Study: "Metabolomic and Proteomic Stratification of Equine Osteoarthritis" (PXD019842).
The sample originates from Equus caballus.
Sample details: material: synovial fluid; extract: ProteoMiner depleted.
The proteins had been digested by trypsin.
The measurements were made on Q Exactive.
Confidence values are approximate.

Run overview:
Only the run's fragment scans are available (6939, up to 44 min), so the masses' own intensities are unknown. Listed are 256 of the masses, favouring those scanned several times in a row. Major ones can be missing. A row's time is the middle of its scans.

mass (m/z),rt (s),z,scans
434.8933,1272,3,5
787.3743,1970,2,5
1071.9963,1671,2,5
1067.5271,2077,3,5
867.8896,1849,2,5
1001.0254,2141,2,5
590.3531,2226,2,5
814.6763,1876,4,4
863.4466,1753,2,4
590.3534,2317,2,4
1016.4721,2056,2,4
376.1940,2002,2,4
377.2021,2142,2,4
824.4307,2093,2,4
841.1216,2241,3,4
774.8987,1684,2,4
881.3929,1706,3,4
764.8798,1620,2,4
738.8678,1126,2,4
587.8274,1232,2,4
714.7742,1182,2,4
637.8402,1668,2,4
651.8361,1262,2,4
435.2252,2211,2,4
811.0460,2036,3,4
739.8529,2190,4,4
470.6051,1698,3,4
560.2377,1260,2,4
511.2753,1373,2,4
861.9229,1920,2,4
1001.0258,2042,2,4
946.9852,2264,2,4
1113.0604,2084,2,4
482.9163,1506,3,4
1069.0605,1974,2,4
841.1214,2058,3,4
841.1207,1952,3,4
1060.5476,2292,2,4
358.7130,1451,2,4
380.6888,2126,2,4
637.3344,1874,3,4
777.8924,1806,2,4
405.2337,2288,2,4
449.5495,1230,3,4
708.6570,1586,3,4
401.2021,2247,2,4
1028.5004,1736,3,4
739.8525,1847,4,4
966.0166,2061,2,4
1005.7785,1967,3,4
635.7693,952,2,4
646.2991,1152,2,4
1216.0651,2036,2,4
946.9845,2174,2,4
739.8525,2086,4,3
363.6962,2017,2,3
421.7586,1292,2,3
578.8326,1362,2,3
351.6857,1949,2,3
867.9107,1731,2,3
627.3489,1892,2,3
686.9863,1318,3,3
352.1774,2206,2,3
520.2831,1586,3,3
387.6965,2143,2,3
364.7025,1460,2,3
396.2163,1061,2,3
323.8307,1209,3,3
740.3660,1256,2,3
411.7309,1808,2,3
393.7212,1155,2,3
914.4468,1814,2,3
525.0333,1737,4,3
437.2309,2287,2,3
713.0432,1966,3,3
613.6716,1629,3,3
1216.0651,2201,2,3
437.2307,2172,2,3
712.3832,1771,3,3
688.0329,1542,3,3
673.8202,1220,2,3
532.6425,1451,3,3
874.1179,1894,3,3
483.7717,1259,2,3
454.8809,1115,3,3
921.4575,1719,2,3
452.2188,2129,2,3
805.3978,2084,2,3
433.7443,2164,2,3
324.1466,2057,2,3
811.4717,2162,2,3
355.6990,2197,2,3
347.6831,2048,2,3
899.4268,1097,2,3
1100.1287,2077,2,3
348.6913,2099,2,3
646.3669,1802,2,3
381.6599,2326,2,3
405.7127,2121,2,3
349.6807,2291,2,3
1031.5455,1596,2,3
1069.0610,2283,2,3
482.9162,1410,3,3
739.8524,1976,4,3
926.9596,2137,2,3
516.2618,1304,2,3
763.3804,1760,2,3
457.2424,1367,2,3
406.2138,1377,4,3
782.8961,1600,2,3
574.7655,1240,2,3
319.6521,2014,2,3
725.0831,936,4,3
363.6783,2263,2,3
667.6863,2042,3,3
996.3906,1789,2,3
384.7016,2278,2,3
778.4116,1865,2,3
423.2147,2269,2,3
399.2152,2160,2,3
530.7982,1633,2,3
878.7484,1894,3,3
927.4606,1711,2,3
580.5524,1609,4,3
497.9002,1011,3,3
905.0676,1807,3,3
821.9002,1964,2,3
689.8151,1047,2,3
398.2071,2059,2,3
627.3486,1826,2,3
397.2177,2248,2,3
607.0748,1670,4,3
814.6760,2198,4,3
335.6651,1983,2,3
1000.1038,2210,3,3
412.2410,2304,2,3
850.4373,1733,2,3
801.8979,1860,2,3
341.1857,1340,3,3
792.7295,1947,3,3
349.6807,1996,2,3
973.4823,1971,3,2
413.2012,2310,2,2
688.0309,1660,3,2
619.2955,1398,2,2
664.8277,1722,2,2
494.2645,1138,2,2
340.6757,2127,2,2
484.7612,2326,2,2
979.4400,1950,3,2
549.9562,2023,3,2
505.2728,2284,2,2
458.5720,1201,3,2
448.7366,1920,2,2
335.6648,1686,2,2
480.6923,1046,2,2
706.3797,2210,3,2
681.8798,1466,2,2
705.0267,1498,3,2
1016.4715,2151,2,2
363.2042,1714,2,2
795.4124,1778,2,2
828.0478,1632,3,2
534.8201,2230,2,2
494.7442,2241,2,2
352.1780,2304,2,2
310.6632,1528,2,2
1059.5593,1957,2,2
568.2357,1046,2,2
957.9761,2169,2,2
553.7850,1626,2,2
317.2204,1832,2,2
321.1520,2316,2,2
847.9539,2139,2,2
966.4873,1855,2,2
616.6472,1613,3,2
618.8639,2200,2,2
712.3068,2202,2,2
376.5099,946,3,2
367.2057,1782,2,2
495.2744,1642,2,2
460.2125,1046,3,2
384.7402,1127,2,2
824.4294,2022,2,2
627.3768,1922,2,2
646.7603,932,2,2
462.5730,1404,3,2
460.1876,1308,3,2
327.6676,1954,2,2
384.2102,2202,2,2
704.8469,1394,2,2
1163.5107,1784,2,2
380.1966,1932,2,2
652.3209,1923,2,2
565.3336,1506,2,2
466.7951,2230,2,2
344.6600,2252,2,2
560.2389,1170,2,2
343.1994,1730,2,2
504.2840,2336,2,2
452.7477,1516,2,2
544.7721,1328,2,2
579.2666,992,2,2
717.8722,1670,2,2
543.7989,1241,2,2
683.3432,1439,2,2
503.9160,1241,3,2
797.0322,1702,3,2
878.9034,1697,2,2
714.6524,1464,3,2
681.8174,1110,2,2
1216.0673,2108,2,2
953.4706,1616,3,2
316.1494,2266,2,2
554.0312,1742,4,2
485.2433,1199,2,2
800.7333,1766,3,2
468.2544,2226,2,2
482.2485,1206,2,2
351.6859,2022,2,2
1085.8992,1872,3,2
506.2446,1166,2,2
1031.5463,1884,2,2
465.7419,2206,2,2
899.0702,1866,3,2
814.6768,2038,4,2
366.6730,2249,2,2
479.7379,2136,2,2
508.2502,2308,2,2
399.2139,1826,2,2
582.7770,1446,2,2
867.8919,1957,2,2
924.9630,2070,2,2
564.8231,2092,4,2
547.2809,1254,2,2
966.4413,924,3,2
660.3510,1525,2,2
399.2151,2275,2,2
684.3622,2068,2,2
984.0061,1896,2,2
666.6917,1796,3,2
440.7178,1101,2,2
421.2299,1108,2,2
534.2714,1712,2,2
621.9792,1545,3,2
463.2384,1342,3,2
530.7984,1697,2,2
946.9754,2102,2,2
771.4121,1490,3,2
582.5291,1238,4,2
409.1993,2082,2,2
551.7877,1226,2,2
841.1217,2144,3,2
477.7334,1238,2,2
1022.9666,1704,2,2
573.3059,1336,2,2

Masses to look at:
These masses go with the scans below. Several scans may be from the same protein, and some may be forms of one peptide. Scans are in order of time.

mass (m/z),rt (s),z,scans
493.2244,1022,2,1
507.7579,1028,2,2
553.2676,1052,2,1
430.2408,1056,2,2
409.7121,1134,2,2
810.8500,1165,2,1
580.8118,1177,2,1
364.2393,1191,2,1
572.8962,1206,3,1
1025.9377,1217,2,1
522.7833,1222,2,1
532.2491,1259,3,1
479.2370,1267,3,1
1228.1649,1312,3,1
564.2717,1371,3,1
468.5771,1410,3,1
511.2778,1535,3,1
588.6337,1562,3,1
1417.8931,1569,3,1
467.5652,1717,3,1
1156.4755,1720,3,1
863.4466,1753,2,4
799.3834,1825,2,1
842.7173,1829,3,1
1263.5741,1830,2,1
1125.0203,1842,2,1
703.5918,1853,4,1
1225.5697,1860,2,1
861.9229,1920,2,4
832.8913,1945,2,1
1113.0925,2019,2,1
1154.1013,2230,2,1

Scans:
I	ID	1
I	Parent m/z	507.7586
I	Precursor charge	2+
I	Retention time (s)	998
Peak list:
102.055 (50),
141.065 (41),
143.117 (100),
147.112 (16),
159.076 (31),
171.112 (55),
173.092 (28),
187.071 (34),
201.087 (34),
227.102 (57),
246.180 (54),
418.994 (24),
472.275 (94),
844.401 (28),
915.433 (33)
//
Putative peptide: VAEENPEVK (0.99)
Peak labels: 147.112 = y1, 246.180 = y2, 472.275 = y4, 844.401 = y7, 915.433 = y8, 171.112 = b2, 143.117 = a2, 173.092 = int(AE-CO), 201.087 = int(AE), 227.102 = int(PE), 102.055 = E immonium

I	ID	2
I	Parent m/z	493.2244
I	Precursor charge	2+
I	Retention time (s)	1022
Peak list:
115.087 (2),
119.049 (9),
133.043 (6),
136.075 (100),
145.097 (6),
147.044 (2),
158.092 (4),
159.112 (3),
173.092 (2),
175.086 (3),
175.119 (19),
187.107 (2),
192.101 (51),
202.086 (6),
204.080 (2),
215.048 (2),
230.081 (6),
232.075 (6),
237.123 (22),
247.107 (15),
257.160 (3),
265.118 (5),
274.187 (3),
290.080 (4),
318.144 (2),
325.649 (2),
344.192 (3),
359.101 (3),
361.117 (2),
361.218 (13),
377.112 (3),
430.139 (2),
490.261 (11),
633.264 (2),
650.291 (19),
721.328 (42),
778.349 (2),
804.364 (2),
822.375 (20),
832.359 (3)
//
Putative peptide: YTAC[+57.0215]ESVR (0.99)
Peak labels: 175.119 = y1, 274.187 = y2, 361.218 = y3, 490.261 = y4, 650.291 = y5, 325.649 = y5++, 721.328 = y6, 822.375 = y7, 265.118 = b2, 158.092 = y1-NH3, 257.160 = y2-NH3, 344.192 = y3-NH3, 633.264 = y5-NH3, 804.364 = y7-H2O, 247.107 = b2-H2O, 318.144 = b3-H2O, 237.123 = a2, 145.097 = int(TA-CO), 159.112 = int(SV-CO), 173.092 = int(TA), 187.107 = int(SV), 204.080 = int(AC[+57.0215]-CO), 232.075 = int(AC[+57.0215]), 290.080 = int(C[+57.0215]E), 359.101 = int(C[+57.0215]ES-H2O), 361.117 = int(AC[+57.0215]E), 377.112 = int(C[+57.0215]ES), 133.043 = C(cam) immonium, 136.075 = Y immonium

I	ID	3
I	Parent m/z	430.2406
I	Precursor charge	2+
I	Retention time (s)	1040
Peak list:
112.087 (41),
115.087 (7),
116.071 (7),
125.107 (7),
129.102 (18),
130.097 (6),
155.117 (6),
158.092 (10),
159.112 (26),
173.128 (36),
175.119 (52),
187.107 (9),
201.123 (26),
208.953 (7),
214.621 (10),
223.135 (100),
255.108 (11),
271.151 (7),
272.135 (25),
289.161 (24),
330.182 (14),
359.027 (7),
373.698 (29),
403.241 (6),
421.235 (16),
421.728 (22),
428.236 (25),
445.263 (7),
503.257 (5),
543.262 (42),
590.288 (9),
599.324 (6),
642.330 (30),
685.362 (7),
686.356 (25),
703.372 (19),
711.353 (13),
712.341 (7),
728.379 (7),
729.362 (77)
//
Putative peptide: RLTAENR (0.80) or LSVDRNR (0.15)
More than one peptide fits the precursor and some of the fragments.
Peak labels, taking the likeliest candidate: 175.119 = y1, 289.161 = y2, 590.288 = y5, 703.372 = y6, 685.362 = b6, 158.092 = y1-NH3, 271.151 = y2-H2O, 272.135 = y2-NH3, 421.235 = prec-H2O++, 421.728 = prec-NH3++, 112.087 = R-NH3 immonium

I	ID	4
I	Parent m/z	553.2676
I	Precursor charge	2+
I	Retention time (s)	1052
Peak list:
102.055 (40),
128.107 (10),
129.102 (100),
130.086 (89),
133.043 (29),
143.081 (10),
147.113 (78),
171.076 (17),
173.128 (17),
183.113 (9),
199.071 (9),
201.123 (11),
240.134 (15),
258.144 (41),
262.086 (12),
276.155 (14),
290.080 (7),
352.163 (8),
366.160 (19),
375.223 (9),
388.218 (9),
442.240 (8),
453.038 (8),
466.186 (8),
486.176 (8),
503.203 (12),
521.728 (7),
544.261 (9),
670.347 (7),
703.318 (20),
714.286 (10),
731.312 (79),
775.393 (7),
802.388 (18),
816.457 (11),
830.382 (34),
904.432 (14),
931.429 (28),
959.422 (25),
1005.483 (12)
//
Putative peptide: C[+57.0215]EGRVEVEK (0.99)
Peak labels: 147.113 = y1, 276.155 = y2, 375.223 = y3, 816.457 = y7, 290.080 = b2, 503.203 = b4, 731.312 = b6, 366.160 = b6++, 830.382 = b7, 959.422 = b8, 129.102 = y1-H2O, 130.086 = y1-NH3, 258.144 = y2-H2O, 486.176 = b4-NH3, 714.286 = b6-NH3, 133.043 = a1, 262.086 = a2, 703.318 = a6, 802.388 = a7, 931.429 = a8, 544.261 = prec-H2O++, 442.240 = int(EGRV), 102.055 = E immonium

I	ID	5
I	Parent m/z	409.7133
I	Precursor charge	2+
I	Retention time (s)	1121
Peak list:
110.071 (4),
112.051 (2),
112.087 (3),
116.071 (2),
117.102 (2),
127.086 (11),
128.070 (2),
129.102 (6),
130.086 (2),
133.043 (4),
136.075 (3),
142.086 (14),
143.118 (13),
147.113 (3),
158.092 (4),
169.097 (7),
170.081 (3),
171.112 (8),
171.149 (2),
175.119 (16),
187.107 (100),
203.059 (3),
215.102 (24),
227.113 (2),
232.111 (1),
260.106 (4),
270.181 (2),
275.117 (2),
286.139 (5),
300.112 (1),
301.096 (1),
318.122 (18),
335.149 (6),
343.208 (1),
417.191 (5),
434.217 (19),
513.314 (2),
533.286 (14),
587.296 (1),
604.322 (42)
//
Putative peptide: DVAVVC[+57.0215]R (0.99)
Peak labels: 175.119 = y1, 335.149 = y2, 434.217 = y3, 533.286 = y4, 604.322 = y5, 215.102 = b2, 286.139 = b3, 158.092 = y1-NH3, 318.122 = y2-NH3, 417.191 = y3-NH3, 587.296 = y5-NH3, 187.107 = a2, 143.118 = int(VA-CO), 171.112 = int(VA), 232.111 = int(VC[+57.0215]-CO), 260.106 = int(VC[+57.0215]), 270.181 = int(VAV), 112.087 = R-NH3 immonium, 133.043 = C(cam) immonium

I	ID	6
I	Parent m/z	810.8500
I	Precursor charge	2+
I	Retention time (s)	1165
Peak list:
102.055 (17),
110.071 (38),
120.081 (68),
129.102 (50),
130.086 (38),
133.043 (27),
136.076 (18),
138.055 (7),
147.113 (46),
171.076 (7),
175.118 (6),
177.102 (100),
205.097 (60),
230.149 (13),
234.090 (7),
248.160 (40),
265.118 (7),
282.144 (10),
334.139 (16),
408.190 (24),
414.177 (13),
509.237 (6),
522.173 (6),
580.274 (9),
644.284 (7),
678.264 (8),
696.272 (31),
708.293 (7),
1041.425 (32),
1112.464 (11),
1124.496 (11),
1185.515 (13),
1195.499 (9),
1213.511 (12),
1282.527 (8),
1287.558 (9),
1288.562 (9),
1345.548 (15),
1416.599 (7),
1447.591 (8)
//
Putative peptide: GFEYSERGDATC[+57.0215]TK (0.99)
Peak labels: 147.113 = y1, 248.160 = y2, 408.190 = y3, 509.237 = y4, 580.274 = y5, 1124.496 = y10, 1287.558 = y11, 644.284 = y11++, 1416.599 = y12, 205.097 = b2, 334.139 = b3, 1041.425 = b9, 1112.464 = b10, 1213.511 = b11, 129.102 = y1-H2O, 130.086 = y1-NH3, 230.149 = y2-H2O, 1195.499 = b11-H2O, 177.102 = a2, 1185.515 = a11, 102.055 = E immonium, 120.081 = F immonium, 133.043 = C(cam) immonium, 136.076 = Y immonium, 1288.562 = y11 13C

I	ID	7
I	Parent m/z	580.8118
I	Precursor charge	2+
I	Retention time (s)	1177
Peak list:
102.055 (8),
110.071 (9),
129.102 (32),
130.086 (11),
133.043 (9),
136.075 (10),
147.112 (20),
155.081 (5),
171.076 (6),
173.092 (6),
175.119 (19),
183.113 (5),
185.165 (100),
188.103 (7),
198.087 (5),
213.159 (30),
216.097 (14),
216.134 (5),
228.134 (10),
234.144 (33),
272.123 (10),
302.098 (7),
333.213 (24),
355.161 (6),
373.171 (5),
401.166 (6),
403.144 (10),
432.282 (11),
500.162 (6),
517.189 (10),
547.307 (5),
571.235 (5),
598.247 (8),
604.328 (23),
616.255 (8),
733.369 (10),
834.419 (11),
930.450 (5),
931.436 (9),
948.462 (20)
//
Putative peptide: VLNTEGDVVSK (0.99)
Peak labels: 147.112 = y1, 234.144 = y2, 333.213 = y3, 432.282 = y4, 547.307 = y5, 604.328 = y6, 733.369 = y7, 834.419 = y8, 948.462 = y9, 213.159 = b2, 129.102 = y1-H2O, 130.086 = y1-NH3, 216.134 = y2-H2O, 930.450 = y9-H2O, 931.436 = y9-NH3, 185.165 = a2, 188.103 = int(NT-CO), 198.087 = int(NT-H2O), 216.097 = int(NT), 228.134 = int(LN), 272.123 = int(GDV), 302.098 = int(EGD), 401.166 = int(EGDV), 403.144 = int(TEGD), 102.055 = E immonium

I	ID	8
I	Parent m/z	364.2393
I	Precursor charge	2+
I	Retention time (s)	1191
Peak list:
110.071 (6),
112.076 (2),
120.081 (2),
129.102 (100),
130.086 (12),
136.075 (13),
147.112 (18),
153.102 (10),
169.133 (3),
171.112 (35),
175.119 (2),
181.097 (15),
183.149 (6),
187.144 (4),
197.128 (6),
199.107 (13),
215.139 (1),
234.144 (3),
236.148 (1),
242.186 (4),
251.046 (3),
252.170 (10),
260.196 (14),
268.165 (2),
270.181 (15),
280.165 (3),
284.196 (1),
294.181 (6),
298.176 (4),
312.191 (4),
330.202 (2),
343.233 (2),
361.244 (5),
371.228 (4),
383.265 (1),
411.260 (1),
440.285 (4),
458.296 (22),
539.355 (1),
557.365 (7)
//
Putative peptide: AVVPTLK (0.99)
Peak labels: 147.112 = y1, 260.196 = y2, 361.244 = y3, 458.296 = y4, 557.365 = y5, 171.112 = b2, 270.181 = b3, 129.102 = y1-H2O, 130.086 = y1-NH3, 343.233 = y3-H2O, 440.285 = y4-H2O, 539.355 = y5-H2O, 153.102 = b2-H2O, 252.170 = b3-H2O, 242.186 = a3, 169.133 = int(VP-CO), 181.097 = int(PT-H2O), 187.144 = int(TL-CO), 197.128 = int(VP), 199.107 = int(PT), 215.139 = int(TL), 280.165 = int(VPT-H2O), 294.181 = int(PTL-H2O), 298.176 = int(VPT), 312.191 = int(PTL), 411.260 = int(VPTL)

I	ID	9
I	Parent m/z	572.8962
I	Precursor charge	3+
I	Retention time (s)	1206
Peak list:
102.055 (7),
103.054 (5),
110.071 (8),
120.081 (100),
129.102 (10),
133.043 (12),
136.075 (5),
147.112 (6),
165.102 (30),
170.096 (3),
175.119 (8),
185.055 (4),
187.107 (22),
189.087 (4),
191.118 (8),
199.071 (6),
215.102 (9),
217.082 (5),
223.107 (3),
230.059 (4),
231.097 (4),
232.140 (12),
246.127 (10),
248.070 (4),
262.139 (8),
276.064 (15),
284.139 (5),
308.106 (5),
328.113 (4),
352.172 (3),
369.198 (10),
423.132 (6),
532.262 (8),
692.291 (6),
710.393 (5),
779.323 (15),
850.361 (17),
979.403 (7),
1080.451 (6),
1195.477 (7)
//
Putative peptide: FC[+57.0215]DVDTEASC[+57.0215]YHGR (0.99)
Peak labels: 175.119 = y1, 232.140 = y2, 369.198 = y3, 532.262 = y4, 692.291 = y5, 779.323 = y6, 850.361 = y7, 979.403 = y8, 1080.451 = y9, 1195.477 = y10, 308.106 = b2, 423.132 = b3, 352.172 = y3-NH3, 187.107 = int(DV-CO), 189.087 = int(DT-CO), 199.071 = int(DT-H2O), 215.102 = int(DV), 217.082 = int(DT), 230.059 = int(SC[+57.0215]-H2O), 231.097 = int(TE), 248.070 = int(SC[+57.0215]), 276.064 = int(C[+57.0215]D), 102.055 = E immonium, 110.071 = H immonium, 120.081 = F immonium, 133.043 = C(cam) immonium, 136.075 = Y immonium

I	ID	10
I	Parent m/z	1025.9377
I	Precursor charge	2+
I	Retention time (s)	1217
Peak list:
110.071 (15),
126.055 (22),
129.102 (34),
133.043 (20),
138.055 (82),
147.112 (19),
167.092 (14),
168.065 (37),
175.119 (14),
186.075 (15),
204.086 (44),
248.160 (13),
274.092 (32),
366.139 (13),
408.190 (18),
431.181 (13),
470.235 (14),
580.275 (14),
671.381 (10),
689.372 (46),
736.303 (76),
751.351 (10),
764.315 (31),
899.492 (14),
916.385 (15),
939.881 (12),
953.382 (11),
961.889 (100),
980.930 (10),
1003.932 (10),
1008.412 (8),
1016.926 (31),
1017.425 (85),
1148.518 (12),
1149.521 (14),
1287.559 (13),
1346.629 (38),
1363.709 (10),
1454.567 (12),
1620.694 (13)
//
Compared with scan 6, this peptide measures about 430.18 Da heavier. Shared peaks include scan 6's y1, y2, y3, y5 and y11. Shifted by that mass: scan 6's b3 to 764.315 (b6 here).
Putative peptide: C[+57.0215]NRGFEYSERGDATC[+57.0215]TK (0.90)
Peak labels: 147.112 = y1, 248.160 = y2, 408.190 = y3, 580.275 = y5, 1287.559 = y11, 1620.694 = y14, 431.181 = b3, 764.315 = b6, 736.303 = b12++, 129.102 = y1-H2O, 1454.567 = b12-NH3, 133.043 = a1, 1016.926 = prec-H2O++, 1017.425 = prec-NH3++

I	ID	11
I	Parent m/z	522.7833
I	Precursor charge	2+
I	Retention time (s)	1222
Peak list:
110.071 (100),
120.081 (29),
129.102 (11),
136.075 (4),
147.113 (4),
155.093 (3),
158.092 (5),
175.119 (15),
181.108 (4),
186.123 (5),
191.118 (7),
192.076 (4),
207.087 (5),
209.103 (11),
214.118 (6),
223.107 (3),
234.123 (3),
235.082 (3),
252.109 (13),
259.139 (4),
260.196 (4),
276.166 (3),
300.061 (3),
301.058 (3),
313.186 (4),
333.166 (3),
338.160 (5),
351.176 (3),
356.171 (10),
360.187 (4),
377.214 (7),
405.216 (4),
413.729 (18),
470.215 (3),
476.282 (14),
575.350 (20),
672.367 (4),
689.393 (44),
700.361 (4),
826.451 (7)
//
Putative peptide: FAHNVVTTR (0.99)
Peak labels: 175.119 = y1, 276.166 = y2, 377.214 = y3, 476.282 = y4, 575.350 = y5, 689.393 = y6, 826.451 = y7, 413.729 = y7++, 356.171 = b3, 470.215 = b4, 158.092 = y1-NH3, 259.139 = y2-NH3, 360.187 = y3-NH3, 672.367 = y6-NH3, 405.216 = y7-NH3++, 338.160 = b3-H2O, 191.118 = a2, 181.108 = int(AH-CO), 186.123 = int(NV-CO), 209.103 = int(AH), 214.118 = int(NV), 252.109 = int(HN), 313.186 = int(NVV), 351.176 = int(HNV), 110.071 = H immonium, 120.081 = F immonium

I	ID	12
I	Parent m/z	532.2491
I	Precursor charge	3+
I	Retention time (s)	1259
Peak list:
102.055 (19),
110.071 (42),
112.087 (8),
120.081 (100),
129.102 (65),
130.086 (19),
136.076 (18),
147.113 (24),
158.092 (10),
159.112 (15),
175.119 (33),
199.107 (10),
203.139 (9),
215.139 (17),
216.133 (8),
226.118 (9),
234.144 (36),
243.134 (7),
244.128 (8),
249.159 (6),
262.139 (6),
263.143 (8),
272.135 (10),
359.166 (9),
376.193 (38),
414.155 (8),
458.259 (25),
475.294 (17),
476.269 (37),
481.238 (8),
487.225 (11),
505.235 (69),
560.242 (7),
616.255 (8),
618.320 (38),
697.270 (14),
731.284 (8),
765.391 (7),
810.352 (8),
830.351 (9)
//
Putative peptide: VDKENEDFLESNR (0.90)
Peak labels: 175.119 = y1, 376.193 = y3, 505.235 = y4, 618.320 = y5, 765.391 = y6, 830.351 = b7, 158.092 = y1-NH3, 272.135 = y2-NH3, 359.166 = y3-NH3, 487.225 = y4-H2O, 215.139 = int(LE-CO), 216.133 = int(DK-CO), 243.134 = int(LE), 244.128 = int(DK), 102.055 = E immonium, 112.087 = R-NH3 immonium, 120.081 = F immonium

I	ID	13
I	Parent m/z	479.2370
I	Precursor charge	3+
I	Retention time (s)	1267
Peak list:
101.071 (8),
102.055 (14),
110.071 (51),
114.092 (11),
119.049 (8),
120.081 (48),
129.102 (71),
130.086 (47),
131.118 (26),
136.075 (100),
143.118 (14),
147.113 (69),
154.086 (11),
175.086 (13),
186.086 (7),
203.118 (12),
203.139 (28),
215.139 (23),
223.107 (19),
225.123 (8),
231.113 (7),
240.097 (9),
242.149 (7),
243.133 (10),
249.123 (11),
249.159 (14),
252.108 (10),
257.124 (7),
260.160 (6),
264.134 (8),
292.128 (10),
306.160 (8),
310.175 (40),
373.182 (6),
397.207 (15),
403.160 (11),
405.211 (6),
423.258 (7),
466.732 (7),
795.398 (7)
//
Putative peptide: IEFNHNANVSYK (0.99)
Peak labels: 147.113 = y1, 310.175 = y2, 397.207 = y3, 795.398 = y7, 466.732 = y8++, 243.133 = b2, 129.102 = y1-H2O, 130.086 = y1-NH3, 225.123 = b2-H2O, 215.139 = a2, 186.086 = int(NA), 252.108 = int(NH), 102.055 = E immonium, 110.071 = H immonium, 120.081 = F immonium, 136.075 = Y immonium

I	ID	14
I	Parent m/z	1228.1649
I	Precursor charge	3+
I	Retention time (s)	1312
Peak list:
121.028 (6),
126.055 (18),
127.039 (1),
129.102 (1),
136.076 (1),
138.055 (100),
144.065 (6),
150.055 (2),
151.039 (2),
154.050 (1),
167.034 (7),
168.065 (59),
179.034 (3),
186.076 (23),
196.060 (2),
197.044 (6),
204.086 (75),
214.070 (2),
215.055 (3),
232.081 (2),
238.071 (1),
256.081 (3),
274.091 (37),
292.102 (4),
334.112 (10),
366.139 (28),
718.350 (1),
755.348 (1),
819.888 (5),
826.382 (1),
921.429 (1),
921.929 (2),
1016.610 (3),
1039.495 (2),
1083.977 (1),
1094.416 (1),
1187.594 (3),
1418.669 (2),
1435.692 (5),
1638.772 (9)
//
Putative peptide: IEFNHNAN[+2245.7990]VSYK via the M+1 peak (0.90)
Peak labels: 755.348 = b6, 826.382 = b7, 1039.495 = b9, 129.102 = y1-H2O, 138.055 = ox HexNAc fragment, 144.065 = ox HexNAc fragment, 168.065 = ox HexNAc-2H2O, 186.076 = ox HexNAc-H2O, 204.086 = ox HexNAc, 274.091 = ox NeuAc-H2O, 292.102 = ox NeuAc, 366.139 = ox HexHexNAc, 718.350 = Y0++, 819.888 = Y1++, 921.429 = Y2++, 1435.692 = Y0, 1638.772 = Y1, 136.076 = Y immonium, 921.929 = Y2++ 13C

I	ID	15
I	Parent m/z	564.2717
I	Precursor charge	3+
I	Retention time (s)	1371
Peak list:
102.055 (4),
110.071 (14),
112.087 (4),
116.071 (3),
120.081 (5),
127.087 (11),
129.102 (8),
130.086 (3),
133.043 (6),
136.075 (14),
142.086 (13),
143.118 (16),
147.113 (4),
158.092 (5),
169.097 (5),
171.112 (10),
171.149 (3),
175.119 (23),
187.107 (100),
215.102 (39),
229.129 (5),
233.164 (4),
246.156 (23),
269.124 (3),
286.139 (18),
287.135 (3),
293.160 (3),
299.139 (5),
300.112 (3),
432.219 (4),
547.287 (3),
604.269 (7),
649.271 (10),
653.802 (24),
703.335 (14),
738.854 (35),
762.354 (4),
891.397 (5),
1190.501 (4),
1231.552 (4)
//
Relative to scan 5, this peptide measures about 872.38 Da heavier. Recurring here: that scan's b2, b3 and y1.
Putative peptide: DVAVVC[+57.0215]RELGC[+57.0215]GEAR (0.99)
Peak labels: 175.119 = y1, 246.156 = y2, 432.219 = y4, 649.271 = y6, 762.354 = y7, 891.397 = y8, 604.269 = y10++, 653.802 = y11++, 703.335 = y12++, 738.854 = y13++, 215.102 = b2, 286.139 = b3, 158.092 = y1-NH3, 229.129 = y2-NH3, 1190.501 = y10-NH3, 187.107 = a2, 143.118 = int(VA-CO), 171.112 = int(VA), 102.055 = E immonium, 112.087 = R-NH3 immonium, 133.043 = C(cam) immonium

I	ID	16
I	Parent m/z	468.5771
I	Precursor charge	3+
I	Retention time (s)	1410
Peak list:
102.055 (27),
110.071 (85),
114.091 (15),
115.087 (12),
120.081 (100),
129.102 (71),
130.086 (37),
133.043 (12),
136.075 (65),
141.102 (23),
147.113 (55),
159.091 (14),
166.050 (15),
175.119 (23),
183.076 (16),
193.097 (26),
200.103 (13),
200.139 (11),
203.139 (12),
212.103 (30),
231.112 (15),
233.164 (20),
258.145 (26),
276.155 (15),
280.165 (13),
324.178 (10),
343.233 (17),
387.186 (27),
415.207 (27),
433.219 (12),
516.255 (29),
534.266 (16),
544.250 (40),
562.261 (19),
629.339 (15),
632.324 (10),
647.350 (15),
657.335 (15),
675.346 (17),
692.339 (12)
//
Putative peptide: EFRELPNIEEK (0.99)
Peak labels: 147.113 = y1, 276.155 = y2, 632.324 = y5, 433.219 = b3, 562.261 = b4, 675.346 = b5, 129.102 = y1-H2O, 130.086 = y1-NH3, 258.145 = y2-H2O, 387.186 = y3-H2O, 415.207 = b3-H2O, 544.250 = b4-H2O, 657.335 = b5-H2O, 102.055 = a1, 534.266 = a4, 647.350 = a5, 212.103 = int(PN), 120.081 = F immonium

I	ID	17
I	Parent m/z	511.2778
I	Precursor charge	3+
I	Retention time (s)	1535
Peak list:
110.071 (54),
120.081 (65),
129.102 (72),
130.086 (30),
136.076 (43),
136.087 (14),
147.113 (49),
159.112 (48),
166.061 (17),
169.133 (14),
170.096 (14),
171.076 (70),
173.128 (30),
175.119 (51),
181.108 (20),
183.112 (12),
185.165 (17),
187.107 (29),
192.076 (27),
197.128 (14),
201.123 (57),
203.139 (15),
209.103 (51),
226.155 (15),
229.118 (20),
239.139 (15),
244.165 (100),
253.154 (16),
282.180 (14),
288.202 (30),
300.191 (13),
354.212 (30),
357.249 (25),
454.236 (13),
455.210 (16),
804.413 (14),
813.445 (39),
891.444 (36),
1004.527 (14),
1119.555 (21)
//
Putative peptide: LSVLDLSC[+57.0215]NRLNK (0.99)
Peak labels: 147.113 = y1, 804.413 = y6, 891.444 = y7, 1004.527 = y8, 1119.555 = y9, 201.123 = b2, 300.191 = b3, 129.102 = y1-H2O, 130.086 = y1-NH3, 183.112 = b2-H2O, 282.180 = b3-H2O, 173.128 = a2

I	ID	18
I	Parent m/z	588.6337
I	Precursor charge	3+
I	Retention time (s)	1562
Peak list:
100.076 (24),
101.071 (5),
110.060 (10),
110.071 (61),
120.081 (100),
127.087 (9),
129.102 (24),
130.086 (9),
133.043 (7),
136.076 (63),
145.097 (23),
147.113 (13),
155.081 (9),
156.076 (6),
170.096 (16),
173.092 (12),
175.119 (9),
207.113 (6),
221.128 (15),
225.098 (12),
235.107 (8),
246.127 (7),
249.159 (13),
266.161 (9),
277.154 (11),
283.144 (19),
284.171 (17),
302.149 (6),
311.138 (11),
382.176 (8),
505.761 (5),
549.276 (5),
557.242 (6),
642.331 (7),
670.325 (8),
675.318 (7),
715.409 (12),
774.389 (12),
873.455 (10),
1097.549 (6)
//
Putative peptide: ATFYALSHVVNNYHK (0.99)
Peak labels: 147.113 = y1, 284.171 = y2, 675.318 = y5, 774.389 = y6, 873.455 = y7, 505.761 = y8++, 1097.549 = y9, 549.276 = y9++, 173.092 = b2, 129.102 = y1-H2O, 130.086 = y1-NH3, 266.161 = y2-H2O, 155.081 = b2-H2O, 302.149 = b3-H2O, 145.097 = a2, 207.113 = int(YA-CO), 225.098 = int(SH), 235.107 = int(YA), 283.144 = int(FY-CO), 311.138 = int(FY), 382.176 = int(FYA), 110.071 = H immonium, 120.081 = F immonium, 136.076 = Y immonium

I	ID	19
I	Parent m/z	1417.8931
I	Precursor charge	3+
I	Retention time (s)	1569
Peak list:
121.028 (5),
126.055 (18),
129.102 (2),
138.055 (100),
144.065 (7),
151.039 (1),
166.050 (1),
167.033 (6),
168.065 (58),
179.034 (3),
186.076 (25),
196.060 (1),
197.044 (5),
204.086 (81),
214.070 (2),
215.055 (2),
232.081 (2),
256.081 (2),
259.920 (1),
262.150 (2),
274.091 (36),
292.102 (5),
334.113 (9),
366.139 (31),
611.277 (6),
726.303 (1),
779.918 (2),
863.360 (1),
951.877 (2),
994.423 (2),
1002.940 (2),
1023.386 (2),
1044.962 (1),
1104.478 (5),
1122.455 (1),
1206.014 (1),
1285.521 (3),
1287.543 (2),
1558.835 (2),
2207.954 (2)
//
Putative peptide: LN[+2245.7990]YTLDYVC[+57.0215]HDGYESR via the M+1 peak (0.90)
Peak labels: 262.150 = y2, 611.277 = y5, 726.303 = y6, 863.360 = y7, 1023.386 = y8, 1122.455 = y9, 1285.521 = y10, 138.055 = ox HexNAc fragment, 144.065 = ox HexNAc fragment, 168.065 = ox HexNAc-2H2O, 186.076 = ox HexNAc-H2O, 204.086 = ox HexNAc, 274.091 = ox NeuAc-H2O, 292.102 = ox NeuAc, 366.139 = ox HexHexNAc, 1002.940 = Y0++, 1104.478 = Y1++, 1206.014 = Y2++, 2207.954 = Y1

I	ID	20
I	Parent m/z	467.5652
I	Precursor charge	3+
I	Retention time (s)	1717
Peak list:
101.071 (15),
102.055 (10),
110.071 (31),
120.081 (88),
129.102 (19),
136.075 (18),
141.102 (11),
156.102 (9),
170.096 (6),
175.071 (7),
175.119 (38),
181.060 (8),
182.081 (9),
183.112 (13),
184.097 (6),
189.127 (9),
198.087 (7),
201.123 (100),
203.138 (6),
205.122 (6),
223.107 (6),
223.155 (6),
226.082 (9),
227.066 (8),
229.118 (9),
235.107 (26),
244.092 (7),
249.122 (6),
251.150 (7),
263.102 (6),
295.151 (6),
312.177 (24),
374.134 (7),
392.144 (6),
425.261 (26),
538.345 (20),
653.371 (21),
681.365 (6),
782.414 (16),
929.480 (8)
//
Putative peptide: DLQDFEDILHR (0.99)
Peak labels: 175.119 = y1, 312.177 = y2, 425.261 = y3, 538.345 = y4, 653.371 = y5, 782.414 = y6, 929.480 = y7, 229.118 = b2, 295.151 = y2-NH3, 201.123 = a2, 223.155 = int(LH-CO), 235.107 = int(DF-CO), 244.092 = int(QD), 251.150 = int(LH), 263.102 = int(DF), 374.134 = int(DFE-H2O), 392.144 = int(DFE), 101.071 = Q immonium, 102.055 = E immonium, 110.071 = H immonium, 120.081 = F immonium

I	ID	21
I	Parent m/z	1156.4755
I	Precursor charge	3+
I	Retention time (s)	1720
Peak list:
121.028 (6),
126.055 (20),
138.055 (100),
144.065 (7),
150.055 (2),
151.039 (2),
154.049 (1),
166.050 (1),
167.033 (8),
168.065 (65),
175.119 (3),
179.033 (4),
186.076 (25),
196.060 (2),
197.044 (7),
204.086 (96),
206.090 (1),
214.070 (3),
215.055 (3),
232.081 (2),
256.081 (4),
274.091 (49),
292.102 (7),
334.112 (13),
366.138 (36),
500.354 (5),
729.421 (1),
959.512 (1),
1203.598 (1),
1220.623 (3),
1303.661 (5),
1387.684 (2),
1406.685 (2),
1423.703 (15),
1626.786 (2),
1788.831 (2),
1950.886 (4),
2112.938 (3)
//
Putative peptide: N[+2245.7990]FTENDLLVR via the M+1 peak (0.90)
Peak labels: 175.119 = y1, 500.354 = y4, 729.421 = y6, 959.512 = y8, 138.055 = ox HexNAc fragment, 144.065 = ox HexNAc fragment, 168.065 = ox HexNAc-2H2O, 186.076 = ox HexNAc-H2O, 204.086 = ox HexNAc, 274.091 = ox NeuAc-H2O, 292.102 = ox NeuAc, 366.138 = ox HexHexNAc, 1220.623 = Y0, 1423.703 = Y1, 1626.786 = Y2, 1788.831 = Y3, 1950.886 = Y4, 2112.938 = Y5

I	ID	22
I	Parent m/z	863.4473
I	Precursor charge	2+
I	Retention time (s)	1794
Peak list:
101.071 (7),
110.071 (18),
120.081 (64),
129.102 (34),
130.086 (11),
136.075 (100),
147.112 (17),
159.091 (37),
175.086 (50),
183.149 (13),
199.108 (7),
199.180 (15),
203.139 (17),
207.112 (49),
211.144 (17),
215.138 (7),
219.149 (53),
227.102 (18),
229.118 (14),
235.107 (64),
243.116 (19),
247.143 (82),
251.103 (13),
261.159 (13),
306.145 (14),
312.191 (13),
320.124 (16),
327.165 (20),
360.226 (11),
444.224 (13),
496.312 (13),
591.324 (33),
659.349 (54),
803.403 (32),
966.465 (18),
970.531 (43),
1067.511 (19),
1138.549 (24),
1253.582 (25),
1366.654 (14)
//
Putative peptide: VFIIDATYPDYVGPR (0.99)
Peak labels: 591.324 = y5, 803.403 = y7, 966.465 = y8, 1067.511 = y9, 1138.549 = y10, 1253.582 = y11, 1366.654 = y12, 247.143 = b2, 360.226 = b3, 219.149 = a2, 229.118 = int(ID), 261.159 = int(FI), 120.081 = F immonium, 136.075 = Y immonium

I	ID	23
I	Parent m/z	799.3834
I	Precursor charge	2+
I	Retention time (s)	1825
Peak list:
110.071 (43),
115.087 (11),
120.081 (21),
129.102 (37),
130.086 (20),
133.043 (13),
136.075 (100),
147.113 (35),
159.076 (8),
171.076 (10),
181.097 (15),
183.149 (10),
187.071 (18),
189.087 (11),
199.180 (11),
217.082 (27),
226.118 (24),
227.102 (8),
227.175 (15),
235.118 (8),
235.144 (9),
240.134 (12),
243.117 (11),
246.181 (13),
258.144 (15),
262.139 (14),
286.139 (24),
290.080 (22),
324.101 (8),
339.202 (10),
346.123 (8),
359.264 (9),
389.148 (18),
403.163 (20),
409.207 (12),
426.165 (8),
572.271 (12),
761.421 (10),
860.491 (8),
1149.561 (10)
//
Putative peptide: ADVYC[+57.0215]EVC[+57.0215]ELLVK (0.99)
Peak labels: 147.113 = y1, 246.181 = y2, 359.264 = y3, 761.421 = y6, 860.491 = y7, 1149.561 = y9, 187.071 = b2, 286.139 = b3, 129.102 = y1-H2O, 130.086 = y1-NH3, 159.076 = a2, 258.144 = a3, 389.148 = int(C[+57.0215]EV), 403.163 = int(C[+57.0215]EL), 133.043 = C(cam) immonium, 136.075 = Y immonium

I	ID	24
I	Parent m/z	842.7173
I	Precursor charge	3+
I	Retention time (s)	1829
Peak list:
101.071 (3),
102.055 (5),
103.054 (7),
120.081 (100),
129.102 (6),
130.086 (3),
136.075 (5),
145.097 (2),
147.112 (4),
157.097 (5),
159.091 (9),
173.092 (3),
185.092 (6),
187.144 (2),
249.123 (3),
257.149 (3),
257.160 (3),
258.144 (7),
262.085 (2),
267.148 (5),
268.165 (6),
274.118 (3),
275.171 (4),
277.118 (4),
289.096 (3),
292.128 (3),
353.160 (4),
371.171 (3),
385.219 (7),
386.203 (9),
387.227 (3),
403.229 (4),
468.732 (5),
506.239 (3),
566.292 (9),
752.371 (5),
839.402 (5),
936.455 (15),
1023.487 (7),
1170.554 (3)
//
Putative peptide: ATLTC[+57.0215]QGSNFEFFSPSWYQQK (0.99)
Peak labels: 147.112 = y1, 275.171 = y2, 403.229 = y3, 566.292 = y4, 752.371 = y5, 839.402 = y6, 936.455 = y7, 468.732 = y7++, 1023.487 = y8, 1170.554 = y9, 173.092 = b2, 387.227 = b4, 129.102 = y1-H2O, 130.086 = y1-NH3, 257.160 = y2-H2O, 258.144 = y2-NH3, 385.219 = y3-H2O, 386.203 = y3-NH3, 268.165 = b3-H2O, 145.097 = a2, 157.097 = int(SP-CO), 185.092 = int(SP), 249.123 = int(FE-CO), 262.085 = int(TC[+57.0215]), 274.118 = int(SW), 277.118 = int(FE), 289.096 = int(C[+57.0215]Q), 292.128 = int(YQ), 353.160 = int(PSW-H2O), 371.171 = int(PSW), 101.071 = Q immonium, 102.055 = E immonium, 120.081 = F immonium, 136.075 = Y immonium, 159.091 = W immonium

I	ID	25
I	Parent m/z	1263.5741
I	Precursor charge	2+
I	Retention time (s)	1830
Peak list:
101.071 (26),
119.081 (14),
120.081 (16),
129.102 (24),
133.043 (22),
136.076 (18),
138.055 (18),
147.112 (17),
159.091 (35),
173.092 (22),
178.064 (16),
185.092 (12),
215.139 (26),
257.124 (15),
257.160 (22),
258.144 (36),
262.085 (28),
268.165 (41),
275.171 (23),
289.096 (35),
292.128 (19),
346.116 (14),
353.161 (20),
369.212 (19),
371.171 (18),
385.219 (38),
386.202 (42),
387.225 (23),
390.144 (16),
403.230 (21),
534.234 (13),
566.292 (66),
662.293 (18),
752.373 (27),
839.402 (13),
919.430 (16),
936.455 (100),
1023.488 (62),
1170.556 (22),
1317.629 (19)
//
The same neutral mass as scan 24, in a different charge state and at about the same time. Shared peaks include scan 24's y2, y3, y4, y5, y6, y7, y8 and y9.
Putative peptide: ATLTC[+57.0215]QGSNFEFFSPSWYQQK (0.99)
Peak labels: 147.112 = y1, 275.171 = y2, 403.230 = y3, 566.292 = y4, 752.373 = y5, 839.402 = y6, 936.455 = y7, 1023.488 = y8, 1170.556 = y9, 1317.629 = y10, 173.092 = b2, 387.225 = b4, 129.102 = y1-H2O, 257.160 = y2-H2O, 258.144 = y2-NH3, 385.219 = y3-H2O, 386.202 = y3-NH3, 919.430 = y7-NH3, 268.165 = b3-H2O, 369.212 = b4-H2O, 185.092 = int(SP), 215.139 = int(TL), 257.124 = int(QQ), 262.085 = int(TC[+57.0215]), 289.096 = int(C[+57.0215]Q), 292.128 = int(YQ), 346.116 = int(C[+57.0215]QG), 353.161 = int(PSW-H2O), 371.171 = int(PSW), 390.144 = int(TC[+57.0215]Q), 534.234 = int(PSWY), 662.293 = int(PSWYQ), 101.071 = Q immonium, 120.081 = F immonium, 133.043 = C(cam) immonium, 136.076 = Y immonium, 159.091 = W immonium

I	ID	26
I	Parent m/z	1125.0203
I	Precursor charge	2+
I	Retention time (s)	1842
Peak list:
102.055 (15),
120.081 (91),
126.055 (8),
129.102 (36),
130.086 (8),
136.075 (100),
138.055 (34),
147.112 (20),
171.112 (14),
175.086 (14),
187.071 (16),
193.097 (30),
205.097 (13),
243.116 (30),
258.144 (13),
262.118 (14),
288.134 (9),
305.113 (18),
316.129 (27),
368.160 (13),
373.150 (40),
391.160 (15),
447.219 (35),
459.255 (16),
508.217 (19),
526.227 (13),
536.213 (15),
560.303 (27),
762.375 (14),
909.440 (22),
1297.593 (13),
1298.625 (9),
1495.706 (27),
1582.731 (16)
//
Putative peptide: EGFGYLSPTGTTEFW[+15.9949]LGNEK (0.90)
Peak labels: 147.112 = y1, 447.219 = y4, 560.303 = y5, 762.375 = y6, 909.440 = y7, 1297.593 = y11, 1495.706 = y13, 1582.731 = y14, 187.071 = b2, 391.160 = b4, 129.102 = y1-H2O, 130.086 = y1-NH3, 258.144 = y2-H2O, 316.129 = b3-H2O, 373.150 = b4-H2O, 536.213 = b5-H2O, 102.055 = a1, 171.112 = int(LG), 205.097 = int(GF), 262.118 = int(GFG), 368.160 = int(FGY), 120.081 = F immonium, 136.075 = Y immonium

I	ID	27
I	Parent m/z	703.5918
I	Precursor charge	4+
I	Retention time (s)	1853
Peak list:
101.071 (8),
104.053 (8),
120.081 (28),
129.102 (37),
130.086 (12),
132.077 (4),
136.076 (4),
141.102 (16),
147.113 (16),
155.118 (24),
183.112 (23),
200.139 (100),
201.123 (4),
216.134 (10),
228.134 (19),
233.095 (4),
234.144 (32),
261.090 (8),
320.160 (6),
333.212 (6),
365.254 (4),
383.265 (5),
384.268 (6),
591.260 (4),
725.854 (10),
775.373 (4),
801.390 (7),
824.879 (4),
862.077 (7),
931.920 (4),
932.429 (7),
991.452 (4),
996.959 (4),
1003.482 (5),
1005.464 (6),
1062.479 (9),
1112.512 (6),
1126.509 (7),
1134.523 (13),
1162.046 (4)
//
Putative peptide: NIMEVLRGDFADAGNRDNTFNQVSK (0.90)
Peak labels: 147.113 = y1, 234.144 = y2, 333.212 = y3, 725.854 = y13++, 862.077 = y23+++, 228.134 = b2, 129.102 = y1-H2O, 130.086 = y1-NH3, 216.134 = y2-H2O, 200.139 = a2, 233.095 = int(ME-CO), 261.090 = int(ME), 101.071 = Q immonium, 104.053 = M immonium, 120.081 = F immonium

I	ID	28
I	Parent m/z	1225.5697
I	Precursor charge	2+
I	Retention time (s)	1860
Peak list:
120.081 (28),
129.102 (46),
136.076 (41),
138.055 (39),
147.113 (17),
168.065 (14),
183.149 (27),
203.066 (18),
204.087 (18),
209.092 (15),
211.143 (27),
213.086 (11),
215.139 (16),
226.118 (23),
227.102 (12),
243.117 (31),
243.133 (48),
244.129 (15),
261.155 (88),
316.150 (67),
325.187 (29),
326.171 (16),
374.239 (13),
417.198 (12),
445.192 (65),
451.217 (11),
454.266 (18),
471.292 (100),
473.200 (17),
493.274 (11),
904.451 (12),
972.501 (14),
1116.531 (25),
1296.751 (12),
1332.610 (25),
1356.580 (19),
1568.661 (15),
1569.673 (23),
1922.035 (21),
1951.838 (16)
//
Putative peptide: SDIEIENGFISEPDFTYPLNK + a sodium ion in place of a proton (+21.982 Da) (site open) (0.90)
Peak labels: 147.113 = y1, 261.155 = y2, 374.239 = y3, 471.292 = y4, 1116.531 = y9, 1332.610 = y11, 203.066 = b2, 316.150 = b3, 445.192 = b4, 1568.661 = b14, 129.102 = y1-H2O, 244.129 = y2-NH3, 454.266 = y4-NH3, 417.198 = a4, 183.149 = int(PL-CO), 209.092 = int(EP-H2O), 211.143 = int(PL), 215.139 = int(IE-CO), 227.102 = int(EP), 243.133 = int(IE), 325.187 = int(PLN), 120.081 = F immonium, 136.076 = Y immonium, 1569.673 = b14 13C

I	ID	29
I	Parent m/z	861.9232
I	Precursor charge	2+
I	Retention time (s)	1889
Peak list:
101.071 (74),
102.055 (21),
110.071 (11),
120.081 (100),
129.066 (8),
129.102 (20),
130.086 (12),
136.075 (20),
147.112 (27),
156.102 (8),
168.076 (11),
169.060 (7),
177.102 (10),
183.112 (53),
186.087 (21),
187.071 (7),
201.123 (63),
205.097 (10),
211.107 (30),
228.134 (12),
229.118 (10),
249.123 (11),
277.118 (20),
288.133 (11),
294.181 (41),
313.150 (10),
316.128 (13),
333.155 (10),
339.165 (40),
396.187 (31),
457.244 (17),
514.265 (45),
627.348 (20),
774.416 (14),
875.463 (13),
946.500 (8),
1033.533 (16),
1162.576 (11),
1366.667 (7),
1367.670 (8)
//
Putative peptide: EVQGFESATFLGYFK (0.99)
Peak labels: 147.112 = y1, 294.181 = y2, 457.244 = y3, 514.265 = y4, 627.348 = y5, 774.416 = y6, 875.463 = y7, 946.500 = y8, 1033.533 = y9, 1162.576 = y10, 1366.667 = y12, 229.118 = b2, 129.102 = y1-H2O, 130.086 = y1-NH3, 211.107 = b2-H2O, 339.165 = b3-H2O, 396.187 = b4-H2O, 102.055 = a1, 201.123 = a2, 177.102 = int(GF-CO), 186.087 = int(QG), 205.097 = int(GF), 228.134 = int(VQ), 249.123 = int(TF), 277.118 = int(FE), 333.155 = int(QGF), 101.071 = Q immonium, 120.081 = F immonium, 136.075 = Y immonium, 1367.670 = y12 13C

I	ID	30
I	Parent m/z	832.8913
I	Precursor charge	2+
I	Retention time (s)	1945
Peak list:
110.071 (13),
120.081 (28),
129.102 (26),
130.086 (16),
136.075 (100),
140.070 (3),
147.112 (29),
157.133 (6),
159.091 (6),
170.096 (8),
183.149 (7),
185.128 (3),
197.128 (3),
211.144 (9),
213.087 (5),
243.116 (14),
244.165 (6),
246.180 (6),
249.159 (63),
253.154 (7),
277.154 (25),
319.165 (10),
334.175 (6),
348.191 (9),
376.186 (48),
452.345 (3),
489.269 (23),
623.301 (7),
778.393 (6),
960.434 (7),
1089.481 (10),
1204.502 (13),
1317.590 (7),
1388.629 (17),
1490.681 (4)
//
Putative peptide: YIALDEWAGC[+57.0215]FGIK with a sodium ion in place of a proton (+21.982 Da); the site is not settled (0.40)
Peak labels: 147.112 = y1, 1089.481 = y9, 1204.502 = y10, 1317.590 = y11, 1388.629 = y12, 277.154 = b2, 348.191 = b3, 129.102 = y1-H2O, 130.086 = y1-NH3, 249.159 = a2, 157.133 = int(IA-CO), 185.128 = int(IA), 120.081 = F immonium, 136.075 = Y immonium, 159.091 = W immonium

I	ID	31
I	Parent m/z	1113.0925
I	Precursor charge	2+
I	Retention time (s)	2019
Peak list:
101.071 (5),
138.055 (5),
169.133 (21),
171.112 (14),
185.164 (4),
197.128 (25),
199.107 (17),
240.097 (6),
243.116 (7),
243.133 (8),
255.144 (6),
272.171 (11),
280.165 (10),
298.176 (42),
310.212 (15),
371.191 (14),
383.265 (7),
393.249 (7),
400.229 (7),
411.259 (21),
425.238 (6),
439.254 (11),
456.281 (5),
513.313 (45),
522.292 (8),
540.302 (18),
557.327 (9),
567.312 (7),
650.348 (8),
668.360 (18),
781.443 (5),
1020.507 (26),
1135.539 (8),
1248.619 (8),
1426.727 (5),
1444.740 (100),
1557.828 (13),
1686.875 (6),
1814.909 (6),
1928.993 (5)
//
Putative peptide: TPVLEQLPVLDASFSDLGAPR (0.99)
Peak labels: 272.171 = y2, 400.229 = y4, 513.313 = y5, 1020.507 = y10, 1135.539 = y11, 1248.619 = y12, 1444.740 = y14, 1557.828 = y15, 1814.909 = y17, 199.107 = b2, 298.176 = b3, 411.259 = b4, 540.302 = b5, 668.360 = b6, 781.443 = b7, 255.144 = y2-NH3, 1426.727 = y14-H2O, 280.165 = b3-H2O, 393.249 = b4-H2O, 522.292 = b5-H2O, 650.348 = b6-H2O, 171.112 = a2, 383.265 = a4, 169.133 = int(PV-CO), 197.128 = int(PV), 243.133 = int(LE), 310.212 = int(PVL), 371.191 = int(LEQ), 425.238 = int(PVLD), 439.254 = int(PVLE), 567.312 = int(PVLEQ), 101.071 = Q immonium

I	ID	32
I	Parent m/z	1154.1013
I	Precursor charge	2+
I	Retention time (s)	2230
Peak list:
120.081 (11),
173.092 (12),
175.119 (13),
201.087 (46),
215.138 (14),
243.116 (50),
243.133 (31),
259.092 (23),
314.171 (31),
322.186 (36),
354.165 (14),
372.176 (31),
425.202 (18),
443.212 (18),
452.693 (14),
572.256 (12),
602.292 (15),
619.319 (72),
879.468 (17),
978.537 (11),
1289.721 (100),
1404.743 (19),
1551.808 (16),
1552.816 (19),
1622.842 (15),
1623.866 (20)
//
Putative peptide: AELEEIAFDPTLVFIPAEFR (0.99)
Peak labels: 175.119 = y1, 322.186 = y2, 619.319 = y5, 879.468 = y7, 978.537 = y8, 1289.721 = y11, 1404.743 = y12, 1551.808 = y13, 1622.842 = y14, 201.087 = b2, 314.171 = b3, 443.212 = b4, 572.256 = b5, 602.292 = y5-NH3, 425.202 = b4-H2O, 173.092 = a2, 215.138 = int(TL), 243.133 = int(EL), 259.092 = int(EE), 354.165 = int(ELE-H2O), 372.176 = int(ELE), 120.081 = F immonium, 1552.816 = y13 13C

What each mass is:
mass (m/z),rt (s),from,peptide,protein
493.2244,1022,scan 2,YTAC[+57.0215]ESVR,Prothrombin (F7BFJ1)
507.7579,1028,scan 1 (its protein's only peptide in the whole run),VAEENPEVK,B4GALT1 (rests on one peptide)
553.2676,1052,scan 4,C[+57.0215]EGRVEVEK,CD5L
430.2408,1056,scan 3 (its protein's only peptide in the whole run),RLTAENR (uncertain),"USP35, if the peptide is right (rests on one peptide)"
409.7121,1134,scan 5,DVAVVC[+57.0215]R,CD5L
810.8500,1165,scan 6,GFEYSERGDATC[+57.0215]TK,CFH
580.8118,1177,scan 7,VLNTEGDVVSK,QSOX1
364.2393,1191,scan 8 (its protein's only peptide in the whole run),AVVPTLK,ARHGEF5 (rests on one peptide)
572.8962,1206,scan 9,FC[+57.0215]DVDTEASC[+57.0215]YHGR,F12
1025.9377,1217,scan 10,C[+57.0215]NRGFEYSERGDATC[+57.0215]TK,CFH
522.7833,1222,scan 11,FAHNVVTTR,ITIH3
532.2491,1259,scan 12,VDKENEDFLESNR,Ceruloplasmin (F6PQ46)
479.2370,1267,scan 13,IEFNHNANVSYK,CFH
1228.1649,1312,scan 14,IEFNHNAN[+2245.7990]VSYK via the M+1 peak,CFH
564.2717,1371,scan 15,DVAVVC[+57.0215]RELGC[+57.0215]GEAR,CD5L
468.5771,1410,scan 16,EFRELPNIEEK,COL6A3
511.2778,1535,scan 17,LSVLDLSC[+57.0215]NRLNK,CD14
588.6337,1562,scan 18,ATFYALSHVVNNYHK,APOB
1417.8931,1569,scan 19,LN[+2245.7990]YTLDYVC[+57.0215]HDGYESR via the M+1 peak,CFH
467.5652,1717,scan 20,DLQDFEDILHR,FGG
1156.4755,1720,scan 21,N[+2245.7990]FTENDLLVR via the M+1 peak,Prothrombin (F7BFJ1)
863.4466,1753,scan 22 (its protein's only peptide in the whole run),VFIIDATYPDYVGPR,FAP (rests on one peptide)
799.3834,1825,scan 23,ADVYC[+57.0215]EVC[+57.0215]ELLVK,PSAP
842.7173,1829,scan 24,ATLTC[+57.0215]QGSNFEFFSPSWYQQK,IGL
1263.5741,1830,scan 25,ATLTC[+57.0215]QGSNFEFFSPSWYQQK,IGL
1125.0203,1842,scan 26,EGFGYLSPTGTTEFW[+15.9949]LGNEK,FGG
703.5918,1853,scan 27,NIMEVLRGDFADAGNRDNTFNQVSK,FGA
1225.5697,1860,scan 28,"SDIEIENGFISEPDFTYPLNK and a sodium ion in place of a proton (+21.982 Da), position not fixed by the fragments",CFH
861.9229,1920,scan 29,EVQGFESATFLGYFK,GSN
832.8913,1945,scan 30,YIALDEWAGC[+57.0215]FGIK with a sodium ion in place of a proton (+21.982 Da) (unlocalised) (only a guess),"SPARC, if the peptide is right"
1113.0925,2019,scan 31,TPVLEQLPVLDASFSDLGAPR,COL11A2
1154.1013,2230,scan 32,AELEEIAFDPTLVFIPAEFR,COL6A3

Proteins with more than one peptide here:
- Scans 2 and 21: 2 peptides of Prothrombin (F2, F7BFJ1). These scans cover residues 88-95 and 416-425 of its 622 residues.
- Scans 4, 5 and 15: 3 peptides of CD5 molecule like (CD5L, A0A9L0TP99). These scans cover residues 75-83 and 99-113 of its 389 residues.
- Scans 6, 10, 13, 14, 19 and 28: 5 peptides of Complement factor H (CFH, F7E3H8). These scans cover residues 245-261, 459-479, 536-551 and 777-788 of its 1192 residues.
- Scans 16 and 32: 2 peptides of Collagen alpha-3(VI) chain (COL6A3, A0A5F5PTP6). These scans cover residues 696-715 and 1704-1714 of its 3273 residues.
- Scans 20 and 26: 2 peptides of Fibrinogen gamma chain (FGG, F6W2Y1). These scans cover residues 65-75 and 246-265 of its 444 residues.